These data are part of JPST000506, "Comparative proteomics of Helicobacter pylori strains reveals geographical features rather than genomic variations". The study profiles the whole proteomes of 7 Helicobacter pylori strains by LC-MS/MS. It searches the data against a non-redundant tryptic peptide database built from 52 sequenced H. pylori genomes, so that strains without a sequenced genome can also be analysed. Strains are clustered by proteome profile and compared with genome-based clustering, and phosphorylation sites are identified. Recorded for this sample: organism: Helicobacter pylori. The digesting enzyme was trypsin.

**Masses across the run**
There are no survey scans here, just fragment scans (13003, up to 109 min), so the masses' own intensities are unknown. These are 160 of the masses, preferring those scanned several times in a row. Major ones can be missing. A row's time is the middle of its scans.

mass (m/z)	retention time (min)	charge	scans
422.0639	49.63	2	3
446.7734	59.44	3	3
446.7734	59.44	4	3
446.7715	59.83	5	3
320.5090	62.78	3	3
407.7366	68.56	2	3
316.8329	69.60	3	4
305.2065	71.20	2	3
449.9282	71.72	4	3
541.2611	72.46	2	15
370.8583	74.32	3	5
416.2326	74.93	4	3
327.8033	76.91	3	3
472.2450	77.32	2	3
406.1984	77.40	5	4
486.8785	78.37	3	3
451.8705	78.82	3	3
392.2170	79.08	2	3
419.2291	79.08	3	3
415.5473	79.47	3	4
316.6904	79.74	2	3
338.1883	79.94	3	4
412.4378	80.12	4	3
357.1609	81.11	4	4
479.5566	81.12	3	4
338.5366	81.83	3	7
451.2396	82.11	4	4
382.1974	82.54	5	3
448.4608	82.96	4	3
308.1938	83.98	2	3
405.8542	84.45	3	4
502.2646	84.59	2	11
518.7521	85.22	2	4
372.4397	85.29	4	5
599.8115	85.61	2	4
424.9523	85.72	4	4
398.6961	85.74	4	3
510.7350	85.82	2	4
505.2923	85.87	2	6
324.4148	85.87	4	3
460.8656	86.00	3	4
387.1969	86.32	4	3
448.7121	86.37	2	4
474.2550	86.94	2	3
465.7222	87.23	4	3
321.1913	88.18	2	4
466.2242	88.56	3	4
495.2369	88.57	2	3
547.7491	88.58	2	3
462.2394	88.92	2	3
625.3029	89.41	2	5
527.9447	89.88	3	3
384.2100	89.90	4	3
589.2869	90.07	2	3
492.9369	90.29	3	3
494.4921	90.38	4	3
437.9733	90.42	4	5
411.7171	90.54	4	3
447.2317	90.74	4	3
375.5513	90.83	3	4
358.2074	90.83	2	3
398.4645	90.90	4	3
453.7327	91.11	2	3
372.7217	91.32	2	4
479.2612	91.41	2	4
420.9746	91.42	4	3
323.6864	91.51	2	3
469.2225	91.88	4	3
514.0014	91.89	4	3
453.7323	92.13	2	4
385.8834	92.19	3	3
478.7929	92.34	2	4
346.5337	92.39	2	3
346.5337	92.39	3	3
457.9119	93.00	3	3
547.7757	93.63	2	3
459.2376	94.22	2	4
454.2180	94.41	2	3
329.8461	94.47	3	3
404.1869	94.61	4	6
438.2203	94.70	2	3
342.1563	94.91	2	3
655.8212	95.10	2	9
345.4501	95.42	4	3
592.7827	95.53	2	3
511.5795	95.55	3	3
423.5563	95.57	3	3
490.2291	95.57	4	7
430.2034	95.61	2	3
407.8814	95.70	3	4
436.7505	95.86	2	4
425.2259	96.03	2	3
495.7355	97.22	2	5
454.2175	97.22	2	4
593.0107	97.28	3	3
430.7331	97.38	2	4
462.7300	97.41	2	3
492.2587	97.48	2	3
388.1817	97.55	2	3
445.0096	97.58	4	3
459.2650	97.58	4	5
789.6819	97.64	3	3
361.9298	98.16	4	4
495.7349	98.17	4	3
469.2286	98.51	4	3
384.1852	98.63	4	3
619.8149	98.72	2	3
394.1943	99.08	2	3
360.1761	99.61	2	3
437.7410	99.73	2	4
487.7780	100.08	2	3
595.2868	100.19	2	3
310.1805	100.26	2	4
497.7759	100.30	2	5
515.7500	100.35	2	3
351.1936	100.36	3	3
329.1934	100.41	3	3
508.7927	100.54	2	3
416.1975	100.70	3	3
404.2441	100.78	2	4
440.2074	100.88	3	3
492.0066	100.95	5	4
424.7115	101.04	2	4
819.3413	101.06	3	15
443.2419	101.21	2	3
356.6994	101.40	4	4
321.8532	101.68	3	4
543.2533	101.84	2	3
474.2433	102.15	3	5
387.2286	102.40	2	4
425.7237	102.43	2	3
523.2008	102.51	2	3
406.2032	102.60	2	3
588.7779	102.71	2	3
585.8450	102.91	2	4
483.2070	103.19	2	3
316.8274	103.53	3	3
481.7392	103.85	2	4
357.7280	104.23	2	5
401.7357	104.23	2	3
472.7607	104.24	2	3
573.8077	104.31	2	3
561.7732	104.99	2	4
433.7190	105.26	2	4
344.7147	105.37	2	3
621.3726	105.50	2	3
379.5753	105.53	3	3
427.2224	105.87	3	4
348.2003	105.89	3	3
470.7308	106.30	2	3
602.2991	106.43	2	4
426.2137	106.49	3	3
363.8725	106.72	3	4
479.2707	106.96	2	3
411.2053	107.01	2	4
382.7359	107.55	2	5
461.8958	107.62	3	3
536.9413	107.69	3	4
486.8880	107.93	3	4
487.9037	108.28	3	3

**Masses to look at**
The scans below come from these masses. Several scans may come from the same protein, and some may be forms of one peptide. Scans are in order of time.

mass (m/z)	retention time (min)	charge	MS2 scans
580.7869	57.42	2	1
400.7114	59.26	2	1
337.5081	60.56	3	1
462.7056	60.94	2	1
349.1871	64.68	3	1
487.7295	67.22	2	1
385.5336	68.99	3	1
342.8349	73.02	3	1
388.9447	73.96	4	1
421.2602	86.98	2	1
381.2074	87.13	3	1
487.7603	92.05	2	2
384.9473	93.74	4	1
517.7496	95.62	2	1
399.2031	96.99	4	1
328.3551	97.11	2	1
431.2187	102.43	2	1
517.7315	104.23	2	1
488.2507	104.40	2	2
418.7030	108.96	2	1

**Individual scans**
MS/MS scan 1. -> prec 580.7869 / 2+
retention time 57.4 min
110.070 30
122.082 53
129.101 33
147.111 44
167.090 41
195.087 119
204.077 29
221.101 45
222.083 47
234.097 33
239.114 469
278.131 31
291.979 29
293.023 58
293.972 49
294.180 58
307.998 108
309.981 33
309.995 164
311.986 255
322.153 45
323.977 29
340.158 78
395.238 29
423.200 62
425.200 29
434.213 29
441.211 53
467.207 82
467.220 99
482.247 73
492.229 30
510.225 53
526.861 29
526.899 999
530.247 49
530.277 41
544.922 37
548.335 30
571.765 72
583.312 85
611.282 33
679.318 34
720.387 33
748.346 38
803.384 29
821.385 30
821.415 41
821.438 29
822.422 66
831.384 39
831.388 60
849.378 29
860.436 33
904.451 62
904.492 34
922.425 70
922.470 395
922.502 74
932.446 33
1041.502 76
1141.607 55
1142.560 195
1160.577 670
Peaks accounted for:
147.111 → y(1)
294.180 → y(2)
583.312 → y(5)
821.415 → y(7)
922.470 → y(8)
239.114 → b(2)
340.158 → b(3)
441.211 → b(4)
679.318 → b(6)
129.101 → y(1)-H2O
904.451 → y(8)-H2O
1041.502 → y(9)-H2O
221.101 → b(2)-H2O
322.153 → b(3)-H2O
423.200 → b(4)-H2O
748.346 → b(7)-H2O
849.378 → b(8)-H2O
425.200 → b(8)-H2O++
1160.577 → p
110.070 → imm H
Peptide matches:
* THTTHTSTFK, probability 99%
From: Probable L-asparaginase (EGW01_08365, A0A3N5D6N2)

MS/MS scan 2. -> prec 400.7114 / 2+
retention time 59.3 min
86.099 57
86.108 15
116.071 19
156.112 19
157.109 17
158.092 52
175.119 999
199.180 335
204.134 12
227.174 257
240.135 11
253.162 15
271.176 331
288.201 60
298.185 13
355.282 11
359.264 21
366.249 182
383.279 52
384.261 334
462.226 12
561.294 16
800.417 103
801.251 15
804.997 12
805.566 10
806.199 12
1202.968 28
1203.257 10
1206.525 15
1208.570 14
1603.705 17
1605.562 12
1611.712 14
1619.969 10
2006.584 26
Peaks accounted for:
204.134 → y(2)
462.226 → y(4)
561.294 → y(5)
240.135 → b(2)
800.417 → p
Peptide matches:
* [Gln->pyro-Glu]-QKVEEGK, probability 90%
From: DNA-binding protein HU (EGW01_05650, A0A2T6W2C3)

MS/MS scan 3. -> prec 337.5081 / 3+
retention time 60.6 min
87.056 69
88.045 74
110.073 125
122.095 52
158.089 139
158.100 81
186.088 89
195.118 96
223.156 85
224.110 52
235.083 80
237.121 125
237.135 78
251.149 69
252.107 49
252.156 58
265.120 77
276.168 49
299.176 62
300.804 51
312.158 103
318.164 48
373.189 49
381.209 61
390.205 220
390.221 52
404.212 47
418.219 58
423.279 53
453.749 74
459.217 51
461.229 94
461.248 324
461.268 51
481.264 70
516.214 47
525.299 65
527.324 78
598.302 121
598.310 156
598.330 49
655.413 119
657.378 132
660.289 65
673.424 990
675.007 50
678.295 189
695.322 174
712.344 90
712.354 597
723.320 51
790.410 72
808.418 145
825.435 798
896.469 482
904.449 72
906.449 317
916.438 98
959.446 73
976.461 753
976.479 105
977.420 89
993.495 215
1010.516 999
Peaks accounted for:
276.168 → y(2)
390.205 → y(3)
461.248 → y(4)
598.302 → y(5)
712.344 → y(6)
825.435 → y(7)
896.469 → y(8)
186.088 → b(2)
299.176 → b(3)
373.189 → y(3)-NH3
695.322 → y(6)-NH3
808.418 → y(7)-NH3
404.212 → y(7)-H2O++
87.056 → a(1)
1010.516 → p
110.073 → imm H
Peptide matches:
* NALNHANTR, probability 99%
From: Glucose-6-phosphate 1-dehydrogenase (zwf, Q9ZKB2)

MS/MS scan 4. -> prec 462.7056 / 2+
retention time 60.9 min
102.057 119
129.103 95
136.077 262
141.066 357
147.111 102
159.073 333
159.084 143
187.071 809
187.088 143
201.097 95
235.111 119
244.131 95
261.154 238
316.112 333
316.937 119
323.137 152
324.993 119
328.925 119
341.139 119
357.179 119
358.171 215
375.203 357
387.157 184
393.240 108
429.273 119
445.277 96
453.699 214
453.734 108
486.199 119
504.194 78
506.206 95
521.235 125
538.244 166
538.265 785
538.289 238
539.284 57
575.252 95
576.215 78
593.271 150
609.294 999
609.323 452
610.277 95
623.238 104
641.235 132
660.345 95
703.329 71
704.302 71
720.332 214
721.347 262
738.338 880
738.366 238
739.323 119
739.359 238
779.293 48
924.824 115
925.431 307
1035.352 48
Peaks accounted for:
147.111 → y(1)
261.154 → y(2)
375.203 → y(3)
538.265 → y(4)
609.294 → y(5)
738.338 → y(6)
187.071 → b(2)
316.112 → b(3)
387.157 → b(4)
129.103 → y(1)-H2O
244.131 → y(2)-NH3
358.171 → y(3)-NH3
521.235 → y(4)-NH3
720.332 → y(6)-H2O
453.699 → p-H2O++
136.077 → imm Y
Peptide matches:
* GEEAYNNK, probability 99%
From: beta-lactamase (BB432_07295, A0AAX0RJ77)

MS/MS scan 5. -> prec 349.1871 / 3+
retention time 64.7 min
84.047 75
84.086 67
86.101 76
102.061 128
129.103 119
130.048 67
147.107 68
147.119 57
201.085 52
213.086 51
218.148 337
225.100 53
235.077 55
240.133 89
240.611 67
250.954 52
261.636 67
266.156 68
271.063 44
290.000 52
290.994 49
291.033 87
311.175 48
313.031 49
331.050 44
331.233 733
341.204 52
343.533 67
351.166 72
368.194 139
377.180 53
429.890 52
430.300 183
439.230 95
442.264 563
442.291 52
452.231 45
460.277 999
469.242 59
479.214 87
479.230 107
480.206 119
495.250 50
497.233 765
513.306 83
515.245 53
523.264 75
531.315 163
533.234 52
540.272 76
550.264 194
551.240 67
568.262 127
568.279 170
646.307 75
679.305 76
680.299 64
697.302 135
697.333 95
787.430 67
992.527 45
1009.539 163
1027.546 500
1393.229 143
Peaks accounted for:
218.148 → y(2)
331.233 → y(3)
460.277 → y(4)
531.315 → y(5)
266.156 → y(5)++
515.245 → b(4)
129.103 → y(1)-H2O
442.264 → y(4)-H2O
513.306 → y(5)-H2O
240.133 → b(2)-H2O
368.194 → b(3)-H2O
497.233 → b(4)-H2O
568.279 → b(5)-H2O
697.302 → b(6)-H2O
201.085 → internal-EA
Peptide matches:
* EKQEAELAK, probability 98%
From: Cag pathogenicity island protein 3 (cag3, A0A2Z5VB77)

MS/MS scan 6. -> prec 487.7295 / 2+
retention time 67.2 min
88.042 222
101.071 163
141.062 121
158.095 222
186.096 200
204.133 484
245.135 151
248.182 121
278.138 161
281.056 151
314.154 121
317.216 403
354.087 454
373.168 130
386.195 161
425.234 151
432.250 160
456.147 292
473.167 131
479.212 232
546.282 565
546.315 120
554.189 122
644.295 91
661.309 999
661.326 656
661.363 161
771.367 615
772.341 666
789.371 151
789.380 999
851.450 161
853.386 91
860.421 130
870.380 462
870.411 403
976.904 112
Peaks accounted for:
204.133 → y(2)
317.216 → y(3)
432.250 → y(4)
245.135 → y(5)++
546.282 → y(6)
661.309 → y(7)
789.371 → y(8)
860.421 → y(9)
644.295 → y(7)-NH3
771.367 → y(8)-H2O
772.341 → y(8)-NH3
158.095 → a(2)
479.212 → p-NH3++
101.071 → imm Q
Peptide matches:
* NAQN[Deamidated]GGDLGK, probability 99%
From: Putative peptidyl-prolyl cis-trans isomerase HP_0175 (HP_0175, P56112) (or a close relative)

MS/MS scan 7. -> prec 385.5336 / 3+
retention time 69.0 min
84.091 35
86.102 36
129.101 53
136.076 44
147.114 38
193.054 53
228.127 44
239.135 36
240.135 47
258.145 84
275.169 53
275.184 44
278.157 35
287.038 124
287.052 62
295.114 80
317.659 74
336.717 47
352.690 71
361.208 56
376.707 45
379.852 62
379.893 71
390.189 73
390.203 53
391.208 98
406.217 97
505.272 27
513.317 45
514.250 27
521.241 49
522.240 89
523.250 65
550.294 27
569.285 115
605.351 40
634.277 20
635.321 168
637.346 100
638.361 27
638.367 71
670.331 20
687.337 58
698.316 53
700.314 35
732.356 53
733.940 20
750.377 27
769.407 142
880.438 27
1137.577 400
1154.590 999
Peaks accounted for:
147.114 → y(1)
275.169 → y(2)
406.217 → y(3)
569.285 → y(4)
698.316 → y(5)
129.101 → b(2)++
880.438 → b(7)
258.145 → y(2)-NH3
732.356 → b(6)-NH3
379.852 → p-NH3+++
1154.590 → p
136.076 → imm Y
Peptide matches:
* KKAEEYMQK, probability 98%
From: beta-lactamase (BB432_07295, A0AAX0RJ77)

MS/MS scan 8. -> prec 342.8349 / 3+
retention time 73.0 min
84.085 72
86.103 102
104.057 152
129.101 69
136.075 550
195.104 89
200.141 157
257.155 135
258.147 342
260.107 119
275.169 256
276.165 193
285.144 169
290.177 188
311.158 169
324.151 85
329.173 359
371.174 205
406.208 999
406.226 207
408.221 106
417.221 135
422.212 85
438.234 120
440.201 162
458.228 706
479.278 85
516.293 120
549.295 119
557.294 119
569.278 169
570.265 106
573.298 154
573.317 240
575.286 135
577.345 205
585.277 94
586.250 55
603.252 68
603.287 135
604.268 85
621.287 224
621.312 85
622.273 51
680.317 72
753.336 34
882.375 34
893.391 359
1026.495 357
Relative to scan 7, the neutral mass is about 128.10 Da lighter. The peaks in common include that scan's y(2), y(3) and y(4).
Peaks accounted for:
275.169 → y(2)
406.208 → y(3)
569.278 → y(4)
285.144 → y(4)++
200.141 → b(2)
458.228 → b(4)
621.287 → b(5)
258.147 → y(2)-NH3
680.317 → y(5)-H2O
603.287 → b(5)-H2O
604.268 → b(5)-NH3
1026.495 → p
260.107 → internal-MQ
136.075 → imm Y
Peptide matches:
* KAEEYMQK, probability 90%
From: beta-lactamase (BB432_07295, A0AAX0RJ77)

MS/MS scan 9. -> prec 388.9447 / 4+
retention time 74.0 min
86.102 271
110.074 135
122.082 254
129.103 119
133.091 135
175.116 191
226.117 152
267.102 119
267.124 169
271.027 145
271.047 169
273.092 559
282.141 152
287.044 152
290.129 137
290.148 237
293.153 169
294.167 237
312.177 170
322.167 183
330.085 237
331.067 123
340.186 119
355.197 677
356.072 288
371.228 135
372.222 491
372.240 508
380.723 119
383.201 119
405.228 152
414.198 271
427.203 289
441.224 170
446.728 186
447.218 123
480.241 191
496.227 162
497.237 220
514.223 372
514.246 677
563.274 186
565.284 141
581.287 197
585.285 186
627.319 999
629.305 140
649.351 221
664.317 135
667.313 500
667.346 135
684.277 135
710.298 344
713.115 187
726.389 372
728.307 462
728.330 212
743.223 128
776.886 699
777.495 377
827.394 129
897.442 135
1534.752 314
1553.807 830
Peaks accounted for:
175.116 → y(1)
290.148 → y(2)
427.203 → y(3)
514.246 → y(4)
627.319 → y(5)
726.389 → y(6)
294.167 → b(2)
480.241 → b(4)
581.287 → b(5)
728.307 → b(6)
827.394 → b(7)
414.198 → b(7)++
496.227 → y(4)-H2O
563.274 → b(5)-H2O
282.141 → b(5)-H2O++
664.317 → b(6)-CH4SO
710.298 → b(6)-H2O
776.886 → p++
110.074 → imm H
Peptide matches:
* RHEGTM[Oxidation]VVISHDR, probability 99%
From: Probable ATP-binding protein YbiT (B0X41_02660, A0AB36KGP9)

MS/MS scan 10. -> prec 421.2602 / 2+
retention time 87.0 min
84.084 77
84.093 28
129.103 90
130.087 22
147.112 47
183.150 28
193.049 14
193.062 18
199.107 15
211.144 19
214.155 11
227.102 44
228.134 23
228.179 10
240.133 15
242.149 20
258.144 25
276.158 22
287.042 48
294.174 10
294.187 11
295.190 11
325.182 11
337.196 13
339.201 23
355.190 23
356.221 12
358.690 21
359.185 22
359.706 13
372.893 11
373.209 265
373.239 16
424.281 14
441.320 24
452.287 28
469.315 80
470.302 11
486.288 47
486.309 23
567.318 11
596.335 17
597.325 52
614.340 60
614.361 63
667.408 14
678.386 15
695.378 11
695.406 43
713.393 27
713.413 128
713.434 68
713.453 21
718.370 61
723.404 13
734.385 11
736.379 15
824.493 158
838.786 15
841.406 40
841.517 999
Peaks accounted for:
147.112 → y(1)
276.158 → y(2)
373.209 → y(3)
486.288 → y(4)
614.361 → y(5)
713.413 → y(6)
469.315 → b(4)
695.406 → b(6)
129.103 → y(1)-H2O
130.087 → y(1)-NH3
258.144 → y(2)-H2O
596.335 → y(5)-H2O
597.325 → y(5)-NH3
211.144 → b(2)-NH3
339.201 → b(3)-NH3
452.287 → b(4)-NH3
678.386 → b(6)-NH3
441.320 → a(4)
841.517 → p
Peptide matches:
* KVQIPEK, probability 99%
From: Putative peptidyl-prolyl cis-trans isomerase HP_0175 (HP_0175, P56112)

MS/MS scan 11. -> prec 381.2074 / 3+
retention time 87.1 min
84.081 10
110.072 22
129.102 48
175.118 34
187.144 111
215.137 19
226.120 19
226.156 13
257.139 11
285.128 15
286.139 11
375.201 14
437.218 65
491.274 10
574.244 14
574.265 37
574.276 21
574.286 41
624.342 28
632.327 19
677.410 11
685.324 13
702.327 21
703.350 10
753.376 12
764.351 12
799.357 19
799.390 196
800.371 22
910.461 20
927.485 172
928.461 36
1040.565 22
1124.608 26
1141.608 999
Peaks accounted for:
175.118 → y(1)
437.218 → y(3)
574.276 → y(4)
702.327 → y(5)
799.390 → y(6)
927.485 → y(7)
1040.565 → y(8)
215.137 → b(2)
910.461 → y(7)-NH3
187.144 → a(2)
375.201 → p-H2O+++
1141.608 → p
491.274 → internal-KPQH
84.081 → imm K-NH3
110.072 → imm H
Peptide matches:
* TLKPQHFDR, probability 99%
From: Triosephosphate isomerase (tpiA, P56076)

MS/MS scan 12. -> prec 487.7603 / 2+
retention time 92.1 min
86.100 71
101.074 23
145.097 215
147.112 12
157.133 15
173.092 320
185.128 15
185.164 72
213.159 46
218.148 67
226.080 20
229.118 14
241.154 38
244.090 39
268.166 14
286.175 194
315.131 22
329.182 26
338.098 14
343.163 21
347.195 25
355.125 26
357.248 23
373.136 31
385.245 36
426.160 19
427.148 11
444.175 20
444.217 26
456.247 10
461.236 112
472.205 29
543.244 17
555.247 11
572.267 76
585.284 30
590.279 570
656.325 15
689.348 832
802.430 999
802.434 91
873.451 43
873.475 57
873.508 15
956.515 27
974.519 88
Peaks accounted for:
147.112 → y(1)
218.148 → y(2)
347.195 → y(3)
461.236 → y(4)
590.279 → y(5)
689.348 → y(6)
802.430 → y(7)
873.475 → y(8)
173.092 → b(2)
286.175 → b(3)
385.245 → b(4)
329.182 → y(3)-H2O
444.217 → y(4)-NH3
572.267 → y(5)-H2O
268.166 → b(3)-H2O
145.097 → a(2)
357.248 → a(4)
974.519 → p
157.133 → internal-AL-CO
185.128 → internal-AL
185.164 → internal-LV-CO
213.159 → internal-LV
229.118 → internal-VE
315.131 → internal-NEA
343.163 → internal-VEN
355.125 → internal-ENE-H2O
373.136 → internal-ENE
444.175 → internal-ENEA
456.247 → internal-LVEN
472.205 → internal-VENE
Peptide matches:
* TALVENEAK, probability 99%
From: Putative peptidyl-prolyl cis-trans isomerase HP_0175 (HP_0175, P56112) (or a close relative)

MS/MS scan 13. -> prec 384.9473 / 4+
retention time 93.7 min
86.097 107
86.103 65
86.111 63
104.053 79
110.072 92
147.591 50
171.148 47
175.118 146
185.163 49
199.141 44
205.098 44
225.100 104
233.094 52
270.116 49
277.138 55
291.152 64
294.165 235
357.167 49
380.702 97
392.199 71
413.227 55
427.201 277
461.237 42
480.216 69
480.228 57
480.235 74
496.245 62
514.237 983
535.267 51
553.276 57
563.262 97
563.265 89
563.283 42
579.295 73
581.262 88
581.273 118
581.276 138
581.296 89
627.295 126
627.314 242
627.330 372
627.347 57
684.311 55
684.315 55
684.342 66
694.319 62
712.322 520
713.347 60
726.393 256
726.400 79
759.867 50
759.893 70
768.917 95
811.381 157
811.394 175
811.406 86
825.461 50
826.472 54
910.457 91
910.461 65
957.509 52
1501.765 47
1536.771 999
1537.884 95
Compared with scan 9, this peptide measures about 15.99 Da lighter. Recurring here: scan 9's b(2), b(5), y(1), y(3), y(4), y(5) and y(6). Shifted by that mass: that scan's b(6) to 712.322, b(7) to 811.394.
Peaks accounted for:
175.118 → y(1)
427.201 → y(3)
514.237 → y(4)
627.314 → y(5)
726.393 → y(6)
825.461 → y(7)
413.227 → y(7)++
294.165 → b(2)
480.228 → b(4)
581.276 → b(5)
712.322 → b(6)
811.394 → b(7)
910.457 → b(8)
205.098 → y(3)-H2O++
277.138 → b(2)-NH3
563.265 → b(5)-H2O
694.319 → b(6)-H2O
1536.771 → p
225.100 → internal-SH
233.094 → internal-TM
86.097 → imm L/I
104.053 → imm M
110.072 → imm H
Peptide matches:
* RHEGTMVVISHDR, probability 99%
From: Probable ATP-binding protein YbiT (B0X41_02660, A0AB36KGP9)

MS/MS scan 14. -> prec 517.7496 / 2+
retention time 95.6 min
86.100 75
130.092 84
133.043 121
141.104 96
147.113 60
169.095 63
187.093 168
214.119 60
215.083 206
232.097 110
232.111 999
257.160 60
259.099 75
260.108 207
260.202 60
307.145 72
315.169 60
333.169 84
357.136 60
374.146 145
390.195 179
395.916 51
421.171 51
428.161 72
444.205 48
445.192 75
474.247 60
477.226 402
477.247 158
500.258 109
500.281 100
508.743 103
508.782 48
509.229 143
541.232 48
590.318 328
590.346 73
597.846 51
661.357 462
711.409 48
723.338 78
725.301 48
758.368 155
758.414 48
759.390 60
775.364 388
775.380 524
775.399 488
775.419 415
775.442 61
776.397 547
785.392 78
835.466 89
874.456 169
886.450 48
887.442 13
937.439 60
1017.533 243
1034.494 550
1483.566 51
Peaks accounted for:
147.113 → y(1)
390.195 → y(4)
477.226 → y(5)
590.318 → y(6)
661.357 → y(7)
775.399 → y(8)
874.456 → y(9)
260.108 → b(2)
374.146 → b(3)
445.192 → b(4)
315.169 → y(3)-H2O
758.368 → y(8)-NH3
428.161 → b(4)-NH3
133.043 → a(1)
232.111 → a(2)
508.743 → p-H2O++
509.229 → p-NH3++
1034.494 → p
214.119 → internal-VN
Peptide matches:
* C[Carbamidomethyl]VNALSGGEK, probability 99%
From: Probable ATP-binding protein YbiT (B0X41_02660, A0AB36KGP9)

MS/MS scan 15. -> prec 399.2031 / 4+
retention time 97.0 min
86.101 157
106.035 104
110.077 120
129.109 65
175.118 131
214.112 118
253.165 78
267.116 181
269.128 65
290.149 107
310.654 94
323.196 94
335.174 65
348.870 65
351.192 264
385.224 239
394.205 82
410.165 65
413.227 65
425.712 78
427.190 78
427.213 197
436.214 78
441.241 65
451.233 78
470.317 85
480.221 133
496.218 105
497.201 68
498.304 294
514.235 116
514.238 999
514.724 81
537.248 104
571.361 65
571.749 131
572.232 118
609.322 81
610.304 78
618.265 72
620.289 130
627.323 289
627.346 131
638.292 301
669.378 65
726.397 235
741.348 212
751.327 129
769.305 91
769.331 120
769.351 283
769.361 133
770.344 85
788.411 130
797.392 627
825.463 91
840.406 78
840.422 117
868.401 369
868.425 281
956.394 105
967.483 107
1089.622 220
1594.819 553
Against scan 13, this peptide measures about 57.02 Da heavier. The peaks in common include that scan's y(1), y(4), y(5), y(6), y(7) and y(7)++. Shifted by that mass: that scan's b(2) to 351.192, b(4) to 537.248, b(5) to 638.292, b(6) to 769.351, b(7) to 868.401.
Peaks accounted for:
175.118 → y(1)
290.149 → y(2)
427.213 → y(3)
514.238 → y(4)
627.323 → y(5)
726.397 → y(6)
825.463 → y(7)
413.227 → y(7)++
351.192 → b(2)
537.248 → b(4)
269.128 → b(4)++
638.292 → b(5)
769.351 → b(6)
868.401 → b(7)
967.483 → b(8)
496.218 → y(4)-H2O
497.201 → y(4)-NH3
609.322 → y(5)-H2O
610.304 → y(5)-NH3
620.289 → b(5)-H2O
310.654 → b(5)-H2O++
751.327 → b(6)-H2O
323.196 → a(2)
741.348 → a(6)
840.422 → a(7)
Peptide matches:
* [Carbamidomethyl]-RHEGTMVVISHDR, probability 60%
* RH[Carbamidomethyl]EGTMVVISHDR, probability 15%
From: Probable ATP-binding protein YbiT (B0X41_02660, A0AB36KGP9), if the peptide is right

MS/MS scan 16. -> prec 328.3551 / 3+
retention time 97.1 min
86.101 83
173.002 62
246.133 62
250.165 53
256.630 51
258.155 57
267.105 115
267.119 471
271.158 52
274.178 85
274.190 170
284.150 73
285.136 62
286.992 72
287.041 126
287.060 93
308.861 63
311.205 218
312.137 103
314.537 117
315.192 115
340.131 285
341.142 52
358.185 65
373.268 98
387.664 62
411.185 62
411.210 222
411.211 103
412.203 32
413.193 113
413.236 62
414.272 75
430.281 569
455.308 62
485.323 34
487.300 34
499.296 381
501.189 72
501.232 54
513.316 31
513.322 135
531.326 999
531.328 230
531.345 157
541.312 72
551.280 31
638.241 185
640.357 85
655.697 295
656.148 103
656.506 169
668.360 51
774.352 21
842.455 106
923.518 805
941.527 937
Peaks accounted for: none made
Peptide matches: none found

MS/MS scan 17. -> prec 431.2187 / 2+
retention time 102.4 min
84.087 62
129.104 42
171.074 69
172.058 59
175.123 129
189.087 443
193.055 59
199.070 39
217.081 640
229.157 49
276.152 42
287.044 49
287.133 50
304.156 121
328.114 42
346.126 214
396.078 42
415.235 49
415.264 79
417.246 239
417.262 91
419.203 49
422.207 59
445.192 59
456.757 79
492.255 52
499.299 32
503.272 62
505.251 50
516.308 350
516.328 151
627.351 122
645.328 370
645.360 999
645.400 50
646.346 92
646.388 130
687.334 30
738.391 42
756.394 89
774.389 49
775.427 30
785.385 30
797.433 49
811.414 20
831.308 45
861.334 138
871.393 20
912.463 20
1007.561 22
Peaks accounted for:
304.156 → y(2)
417.246 → y(3)
516.308 → y(4)
645.360 → y(5)
774.389 → y(6)
217.081 → b(2)
346.126 → b(3)
445.192 → b(4)
287.133 → y(2)-NH3
627.351 → y(5)-H2O
756.394 → y(6)-H2O
199.070 → b(2)-H2O
328.114 → b(3)-H2O
189.087 → a(2)
422.207 → p-H2O++
Peptide matches:
* SEEVLER, probability 98%
From: UDP-N-acetylmuramoylalanine--D-glutamate ligase (murD, O25236)

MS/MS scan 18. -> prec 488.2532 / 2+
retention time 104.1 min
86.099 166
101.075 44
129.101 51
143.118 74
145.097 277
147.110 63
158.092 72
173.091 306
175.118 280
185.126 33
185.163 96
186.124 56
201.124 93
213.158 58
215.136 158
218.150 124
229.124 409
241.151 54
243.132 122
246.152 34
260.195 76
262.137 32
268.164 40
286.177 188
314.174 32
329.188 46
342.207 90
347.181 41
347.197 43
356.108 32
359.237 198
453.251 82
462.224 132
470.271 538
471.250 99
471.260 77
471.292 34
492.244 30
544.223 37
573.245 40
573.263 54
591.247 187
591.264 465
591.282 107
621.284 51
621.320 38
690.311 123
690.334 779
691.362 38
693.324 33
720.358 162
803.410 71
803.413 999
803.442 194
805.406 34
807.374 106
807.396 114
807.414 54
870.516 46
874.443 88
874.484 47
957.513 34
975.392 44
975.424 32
Compared with scan 12, this peptide measures about 0.99 Da heavier. Recurring here: that scan's b(2), b(3), y(1), y(2) and y(3). Moved by the same mass: that scan's y(4) to 462.224, y(5) to 591.264, y(6) to 690.334, y(7) to 803.413, y(8) to 874.443.
Peaks accounted for:
147.110 → y(1)
218.150 → y(2)
347.197 → y(3)
462.224 → y(4)
591.264 → y(5)
690.334 → y(6)
803.413 → y(7)
874.443 → y(8)
173.091 → b(2)
286.177 → b(3)
129.101 → y(1)-H2O
201.124 → y(2)-NH3
329.188 → y(3)-H2O
573.245 → y(5)-H2O
268.164 → b(3)-H2O
145.097 → a(2)
185.163 → internal-LV-CO
213.158 → internal-LV
Peptide matches:
* TALVEN[Deamidated]EAK, probability 99%
From: Putative peptidyl-prolyl cis-trans isomerase HP_0175 (HP_0175, P56112) (or a close relative)

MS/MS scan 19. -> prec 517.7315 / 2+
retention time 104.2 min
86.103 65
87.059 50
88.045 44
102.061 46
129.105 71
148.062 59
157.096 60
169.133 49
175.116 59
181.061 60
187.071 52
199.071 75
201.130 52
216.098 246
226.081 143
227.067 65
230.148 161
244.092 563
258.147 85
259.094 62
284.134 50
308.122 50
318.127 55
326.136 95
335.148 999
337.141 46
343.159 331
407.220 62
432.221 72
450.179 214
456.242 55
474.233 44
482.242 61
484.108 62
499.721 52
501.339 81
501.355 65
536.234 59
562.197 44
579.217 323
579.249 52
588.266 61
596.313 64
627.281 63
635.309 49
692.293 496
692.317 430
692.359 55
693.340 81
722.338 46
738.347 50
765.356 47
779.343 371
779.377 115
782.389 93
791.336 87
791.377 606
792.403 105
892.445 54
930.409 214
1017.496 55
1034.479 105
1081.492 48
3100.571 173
Peaks accounted for:
175.116 → y(1)
335.148 → y(2)
450.179 → y(3)
579.217 → y(4)
692.293 → y(5)
244.092 → b(2)
343.159 → b(3)
456.242 → b(4)
226.081 → b(2)-H2O
227.067 → b(2)-NH3
326.136 → b(3)-NH3
216.098 → a(2)
Peptide matches:
* NEVLEN[Deamidated]C[Carbamidomethyl]R, probability 99%
From: Aliphatic amidase (amiE, O25067)

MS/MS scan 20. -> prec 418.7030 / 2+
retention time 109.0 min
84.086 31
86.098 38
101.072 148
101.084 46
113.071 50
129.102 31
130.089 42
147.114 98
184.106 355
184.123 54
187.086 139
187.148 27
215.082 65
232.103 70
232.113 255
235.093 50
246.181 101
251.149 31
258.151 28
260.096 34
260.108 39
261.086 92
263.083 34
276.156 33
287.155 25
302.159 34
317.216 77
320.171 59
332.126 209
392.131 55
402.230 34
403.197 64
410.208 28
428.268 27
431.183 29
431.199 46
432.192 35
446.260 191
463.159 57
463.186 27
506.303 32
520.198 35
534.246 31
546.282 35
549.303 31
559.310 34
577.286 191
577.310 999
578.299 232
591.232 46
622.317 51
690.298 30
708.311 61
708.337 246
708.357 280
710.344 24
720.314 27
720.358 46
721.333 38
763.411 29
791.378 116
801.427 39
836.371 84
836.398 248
Peaks accounted for:
147.114 → y(1)
246.181 → y(2)
317.216 → y(3)
446.260 → y(4)
577.310 → y(5)
708.337 → y(6)
260.108 → b(2)
520.198 → b(4)
591.232 → b(5)
690.298 → b(6)
129.102 → y(1)-H2O
130.089 → y(1)-NH3
101.072 → a(1)
232.113 → a(2)
392.131 → internal-MME
431.199 → internal-MEAV
Peptide matches:
* [Carbamidomethyl]-AMMEAVK, probability 85%
From: Putative peptidyl-prolyl cis-trans isomerase HP_0175 (HP_0175, P56112) (or a close relative)

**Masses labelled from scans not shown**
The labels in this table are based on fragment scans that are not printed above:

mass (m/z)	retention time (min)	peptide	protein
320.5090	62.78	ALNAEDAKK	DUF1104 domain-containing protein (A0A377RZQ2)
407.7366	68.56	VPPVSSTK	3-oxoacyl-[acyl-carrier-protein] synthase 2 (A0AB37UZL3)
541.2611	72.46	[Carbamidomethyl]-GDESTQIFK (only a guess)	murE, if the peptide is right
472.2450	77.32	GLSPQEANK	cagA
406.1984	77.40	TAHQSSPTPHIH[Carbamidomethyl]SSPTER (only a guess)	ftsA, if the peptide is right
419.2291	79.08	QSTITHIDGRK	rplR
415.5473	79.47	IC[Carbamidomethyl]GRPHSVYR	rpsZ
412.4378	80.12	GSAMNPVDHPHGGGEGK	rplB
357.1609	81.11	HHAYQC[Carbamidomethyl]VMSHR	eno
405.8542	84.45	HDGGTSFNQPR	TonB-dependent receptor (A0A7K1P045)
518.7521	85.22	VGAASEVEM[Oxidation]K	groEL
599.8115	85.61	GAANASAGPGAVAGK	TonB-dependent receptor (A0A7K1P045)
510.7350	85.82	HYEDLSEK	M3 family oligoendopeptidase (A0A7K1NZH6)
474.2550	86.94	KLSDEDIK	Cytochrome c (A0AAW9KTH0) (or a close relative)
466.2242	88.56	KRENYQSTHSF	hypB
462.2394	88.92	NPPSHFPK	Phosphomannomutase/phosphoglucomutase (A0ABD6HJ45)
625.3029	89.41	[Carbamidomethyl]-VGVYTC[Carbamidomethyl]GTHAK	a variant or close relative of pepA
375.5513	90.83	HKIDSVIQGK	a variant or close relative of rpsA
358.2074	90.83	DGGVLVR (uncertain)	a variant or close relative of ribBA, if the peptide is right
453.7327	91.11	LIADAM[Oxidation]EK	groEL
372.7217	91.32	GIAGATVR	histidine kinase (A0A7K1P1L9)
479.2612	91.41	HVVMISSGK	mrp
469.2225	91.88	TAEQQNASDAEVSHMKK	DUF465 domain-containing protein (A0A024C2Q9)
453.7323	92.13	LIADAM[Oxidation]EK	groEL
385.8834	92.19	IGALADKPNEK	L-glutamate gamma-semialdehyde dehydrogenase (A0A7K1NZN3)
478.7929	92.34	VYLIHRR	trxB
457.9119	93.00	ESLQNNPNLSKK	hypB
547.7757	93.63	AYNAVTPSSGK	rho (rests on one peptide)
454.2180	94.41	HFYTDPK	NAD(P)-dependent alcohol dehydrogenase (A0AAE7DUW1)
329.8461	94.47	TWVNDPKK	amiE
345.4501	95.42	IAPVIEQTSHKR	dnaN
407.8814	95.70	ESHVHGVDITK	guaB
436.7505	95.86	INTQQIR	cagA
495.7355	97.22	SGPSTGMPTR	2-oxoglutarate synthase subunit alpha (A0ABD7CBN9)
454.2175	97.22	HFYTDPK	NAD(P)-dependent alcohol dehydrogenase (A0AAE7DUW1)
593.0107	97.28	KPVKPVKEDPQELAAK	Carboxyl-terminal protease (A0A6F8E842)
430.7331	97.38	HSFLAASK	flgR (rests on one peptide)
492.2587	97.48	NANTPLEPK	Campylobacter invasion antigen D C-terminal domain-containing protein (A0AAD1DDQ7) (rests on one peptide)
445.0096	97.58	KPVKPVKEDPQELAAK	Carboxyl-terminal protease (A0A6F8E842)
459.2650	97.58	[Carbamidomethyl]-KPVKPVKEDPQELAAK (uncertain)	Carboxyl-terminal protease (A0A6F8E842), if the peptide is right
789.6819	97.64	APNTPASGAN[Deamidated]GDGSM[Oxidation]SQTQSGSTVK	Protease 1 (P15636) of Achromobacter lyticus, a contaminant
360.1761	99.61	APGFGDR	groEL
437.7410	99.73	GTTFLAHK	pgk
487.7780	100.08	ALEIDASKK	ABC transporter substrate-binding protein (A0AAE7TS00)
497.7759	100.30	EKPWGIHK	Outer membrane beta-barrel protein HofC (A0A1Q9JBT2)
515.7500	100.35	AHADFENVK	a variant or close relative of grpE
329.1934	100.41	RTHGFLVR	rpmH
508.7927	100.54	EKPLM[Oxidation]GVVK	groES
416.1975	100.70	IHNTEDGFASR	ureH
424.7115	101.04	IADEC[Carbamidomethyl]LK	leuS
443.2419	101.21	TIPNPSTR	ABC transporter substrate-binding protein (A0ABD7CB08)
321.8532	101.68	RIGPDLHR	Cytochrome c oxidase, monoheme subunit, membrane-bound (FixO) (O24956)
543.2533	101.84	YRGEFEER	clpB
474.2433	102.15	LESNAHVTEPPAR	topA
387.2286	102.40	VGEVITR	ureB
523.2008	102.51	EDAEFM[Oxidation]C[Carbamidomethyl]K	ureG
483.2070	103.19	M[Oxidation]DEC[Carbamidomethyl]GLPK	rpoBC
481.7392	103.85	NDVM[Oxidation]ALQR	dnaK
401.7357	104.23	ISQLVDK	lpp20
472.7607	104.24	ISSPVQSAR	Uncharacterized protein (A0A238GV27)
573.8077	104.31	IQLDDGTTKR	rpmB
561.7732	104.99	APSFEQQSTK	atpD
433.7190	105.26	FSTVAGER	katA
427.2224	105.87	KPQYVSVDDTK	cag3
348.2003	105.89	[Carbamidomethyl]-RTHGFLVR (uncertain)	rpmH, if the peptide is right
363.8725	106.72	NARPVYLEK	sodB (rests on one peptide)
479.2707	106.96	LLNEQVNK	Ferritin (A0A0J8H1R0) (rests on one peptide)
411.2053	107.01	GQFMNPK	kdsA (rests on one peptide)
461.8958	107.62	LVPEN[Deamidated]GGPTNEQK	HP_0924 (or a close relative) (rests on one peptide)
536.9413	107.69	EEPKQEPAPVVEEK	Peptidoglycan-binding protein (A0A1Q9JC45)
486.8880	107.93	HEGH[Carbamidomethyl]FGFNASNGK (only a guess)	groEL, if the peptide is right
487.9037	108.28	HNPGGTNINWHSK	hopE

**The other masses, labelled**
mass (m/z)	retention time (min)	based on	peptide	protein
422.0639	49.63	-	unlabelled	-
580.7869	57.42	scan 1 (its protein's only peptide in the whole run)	THTTHTSTFK	Probable L-asparaginase (A0A3N5D6N2) (rests on one peptide)
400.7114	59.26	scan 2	[Gln->pyro-Glu]-QKVEEGK	DNA-binding protein HU (A0A2T6W2C3)
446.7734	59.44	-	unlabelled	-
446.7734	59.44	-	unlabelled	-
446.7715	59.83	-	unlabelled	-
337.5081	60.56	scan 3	NALNHANTR	zwf
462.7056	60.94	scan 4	GEEAYNNK	beta-lactamase (A0AAX0RJ77)
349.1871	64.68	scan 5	EKQEAELAK	cag3
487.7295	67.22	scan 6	NAQN[Deamidated]GGDLGK	HP_0175 (or a close relative)
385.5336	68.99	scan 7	KKAEEYMQK	beta-lactamase (A0AAX0RJ77)
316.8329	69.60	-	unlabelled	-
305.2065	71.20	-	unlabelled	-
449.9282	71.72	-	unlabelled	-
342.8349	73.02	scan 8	KAEEYMQK	beta-lactamase (A0AAX0RJ77)
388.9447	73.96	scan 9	RHEGTM[Oxidation]VVISHDR	Probable ATP-binding protein YbiT (A0AB36KGP9)
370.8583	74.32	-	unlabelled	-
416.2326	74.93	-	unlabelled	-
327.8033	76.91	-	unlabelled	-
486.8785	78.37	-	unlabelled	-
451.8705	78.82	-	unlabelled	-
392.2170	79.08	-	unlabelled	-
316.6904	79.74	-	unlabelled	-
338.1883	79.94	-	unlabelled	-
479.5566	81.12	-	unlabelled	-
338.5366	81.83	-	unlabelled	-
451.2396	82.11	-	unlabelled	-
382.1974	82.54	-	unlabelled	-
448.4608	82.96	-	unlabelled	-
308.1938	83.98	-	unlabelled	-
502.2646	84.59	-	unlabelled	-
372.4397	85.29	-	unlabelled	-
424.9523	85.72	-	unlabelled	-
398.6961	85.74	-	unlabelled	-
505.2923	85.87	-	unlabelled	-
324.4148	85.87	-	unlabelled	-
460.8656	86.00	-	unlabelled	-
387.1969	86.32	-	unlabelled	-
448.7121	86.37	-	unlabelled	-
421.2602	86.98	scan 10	KVQIPEK	HP_0175
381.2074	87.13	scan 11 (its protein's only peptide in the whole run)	TLKPQHFDR	tpiA (rests on one peptide)
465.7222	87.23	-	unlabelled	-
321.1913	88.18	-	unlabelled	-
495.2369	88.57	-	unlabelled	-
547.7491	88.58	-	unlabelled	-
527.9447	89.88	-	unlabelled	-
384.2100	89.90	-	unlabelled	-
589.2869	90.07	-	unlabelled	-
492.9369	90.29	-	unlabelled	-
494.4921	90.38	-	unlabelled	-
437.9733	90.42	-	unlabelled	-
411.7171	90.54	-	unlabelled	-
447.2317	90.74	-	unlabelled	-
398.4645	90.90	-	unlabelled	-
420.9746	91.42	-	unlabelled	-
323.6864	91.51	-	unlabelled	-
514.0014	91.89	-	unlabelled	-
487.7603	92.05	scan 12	TALVENEAK	HP_0175 (or a close relative)
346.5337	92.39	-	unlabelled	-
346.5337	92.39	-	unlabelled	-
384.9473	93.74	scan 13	RHEGTMVVISHDR	Probable ATP-binding protein YbiT (A0AB36KGP9)
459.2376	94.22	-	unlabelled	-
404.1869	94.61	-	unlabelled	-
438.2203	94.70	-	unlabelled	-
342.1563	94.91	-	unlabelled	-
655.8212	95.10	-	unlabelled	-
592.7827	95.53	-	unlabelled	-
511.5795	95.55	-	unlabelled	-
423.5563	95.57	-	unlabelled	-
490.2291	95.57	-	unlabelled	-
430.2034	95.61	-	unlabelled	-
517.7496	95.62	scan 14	C[Carbamidomethyl]VNALSGGEK	Probable ATP-binding protein YbiT (A0AB36KGP9)
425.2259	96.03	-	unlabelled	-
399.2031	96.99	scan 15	[Carbamidomethyl]-RHEGTMVVISHDR (uncertain)	Probable ATP-binding protein YbiT (A0AB36KGP9), if the peptide is right
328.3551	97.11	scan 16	unlabelled	-
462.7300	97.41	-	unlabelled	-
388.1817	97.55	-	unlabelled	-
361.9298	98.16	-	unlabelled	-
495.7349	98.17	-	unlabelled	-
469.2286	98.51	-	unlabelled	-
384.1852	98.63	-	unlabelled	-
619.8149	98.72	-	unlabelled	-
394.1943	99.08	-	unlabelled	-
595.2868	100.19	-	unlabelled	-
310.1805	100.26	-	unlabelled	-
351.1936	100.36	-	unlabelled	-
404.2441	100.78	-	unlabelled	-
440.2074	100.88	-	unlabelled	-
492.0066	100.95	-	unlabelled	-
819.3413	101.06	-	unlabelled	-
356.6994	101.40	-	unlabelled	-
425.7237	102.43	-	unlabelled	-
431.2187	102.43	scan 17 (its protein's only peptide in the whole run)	SEEVLER	murD (rests on one peptide)
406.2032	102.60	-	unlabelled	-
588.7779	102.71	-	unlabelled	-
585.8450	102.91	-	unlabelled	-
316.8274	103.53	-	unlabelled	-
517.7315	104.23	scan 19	NEVLEN[Deamidated]C[Carbamidomethyl]R	amiE
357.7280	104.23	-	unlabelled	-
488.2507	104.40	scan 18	TALVEN[Deamidated]EAK	HP_0175 (or a close relative)
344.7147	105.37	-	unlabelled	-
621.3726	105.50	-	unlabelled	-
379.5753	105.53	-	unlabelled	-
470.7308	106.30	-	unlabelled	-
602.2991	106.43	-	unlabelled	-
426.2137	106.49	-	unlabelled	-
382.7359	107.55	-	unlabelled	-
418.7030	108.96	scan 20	[Carbamidomethyl]-AMMEAVK	HP_0175 (or a close relative)

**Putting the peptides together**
- Scans 4, 7 and 8: 3 peptides of beta-lactamase (BB432_07295, A0AAX0RJ77). These scans cover residues 37-44 and 230-238 of its 256 residues.
- Scans 6, 10, 12, 18 and 20: 4 peptides of Putative peptidyl-prolyl cis-trans isomerase HP_0175 (HP_0175, P56112). These scans cover residues 88-96, 108-114, 132-138 and 204-213 of its 299 residues. 3 of the peptides could also come from a close relative.
- Scans 9, 13 and 14: 2 peptides of Probable ATP-binding protein YbiT (B0X41_02660, A0AB36KGP9). These scans cover residues 202-214 and 436-445 of its 533 residues. Scan 15 may belong here too.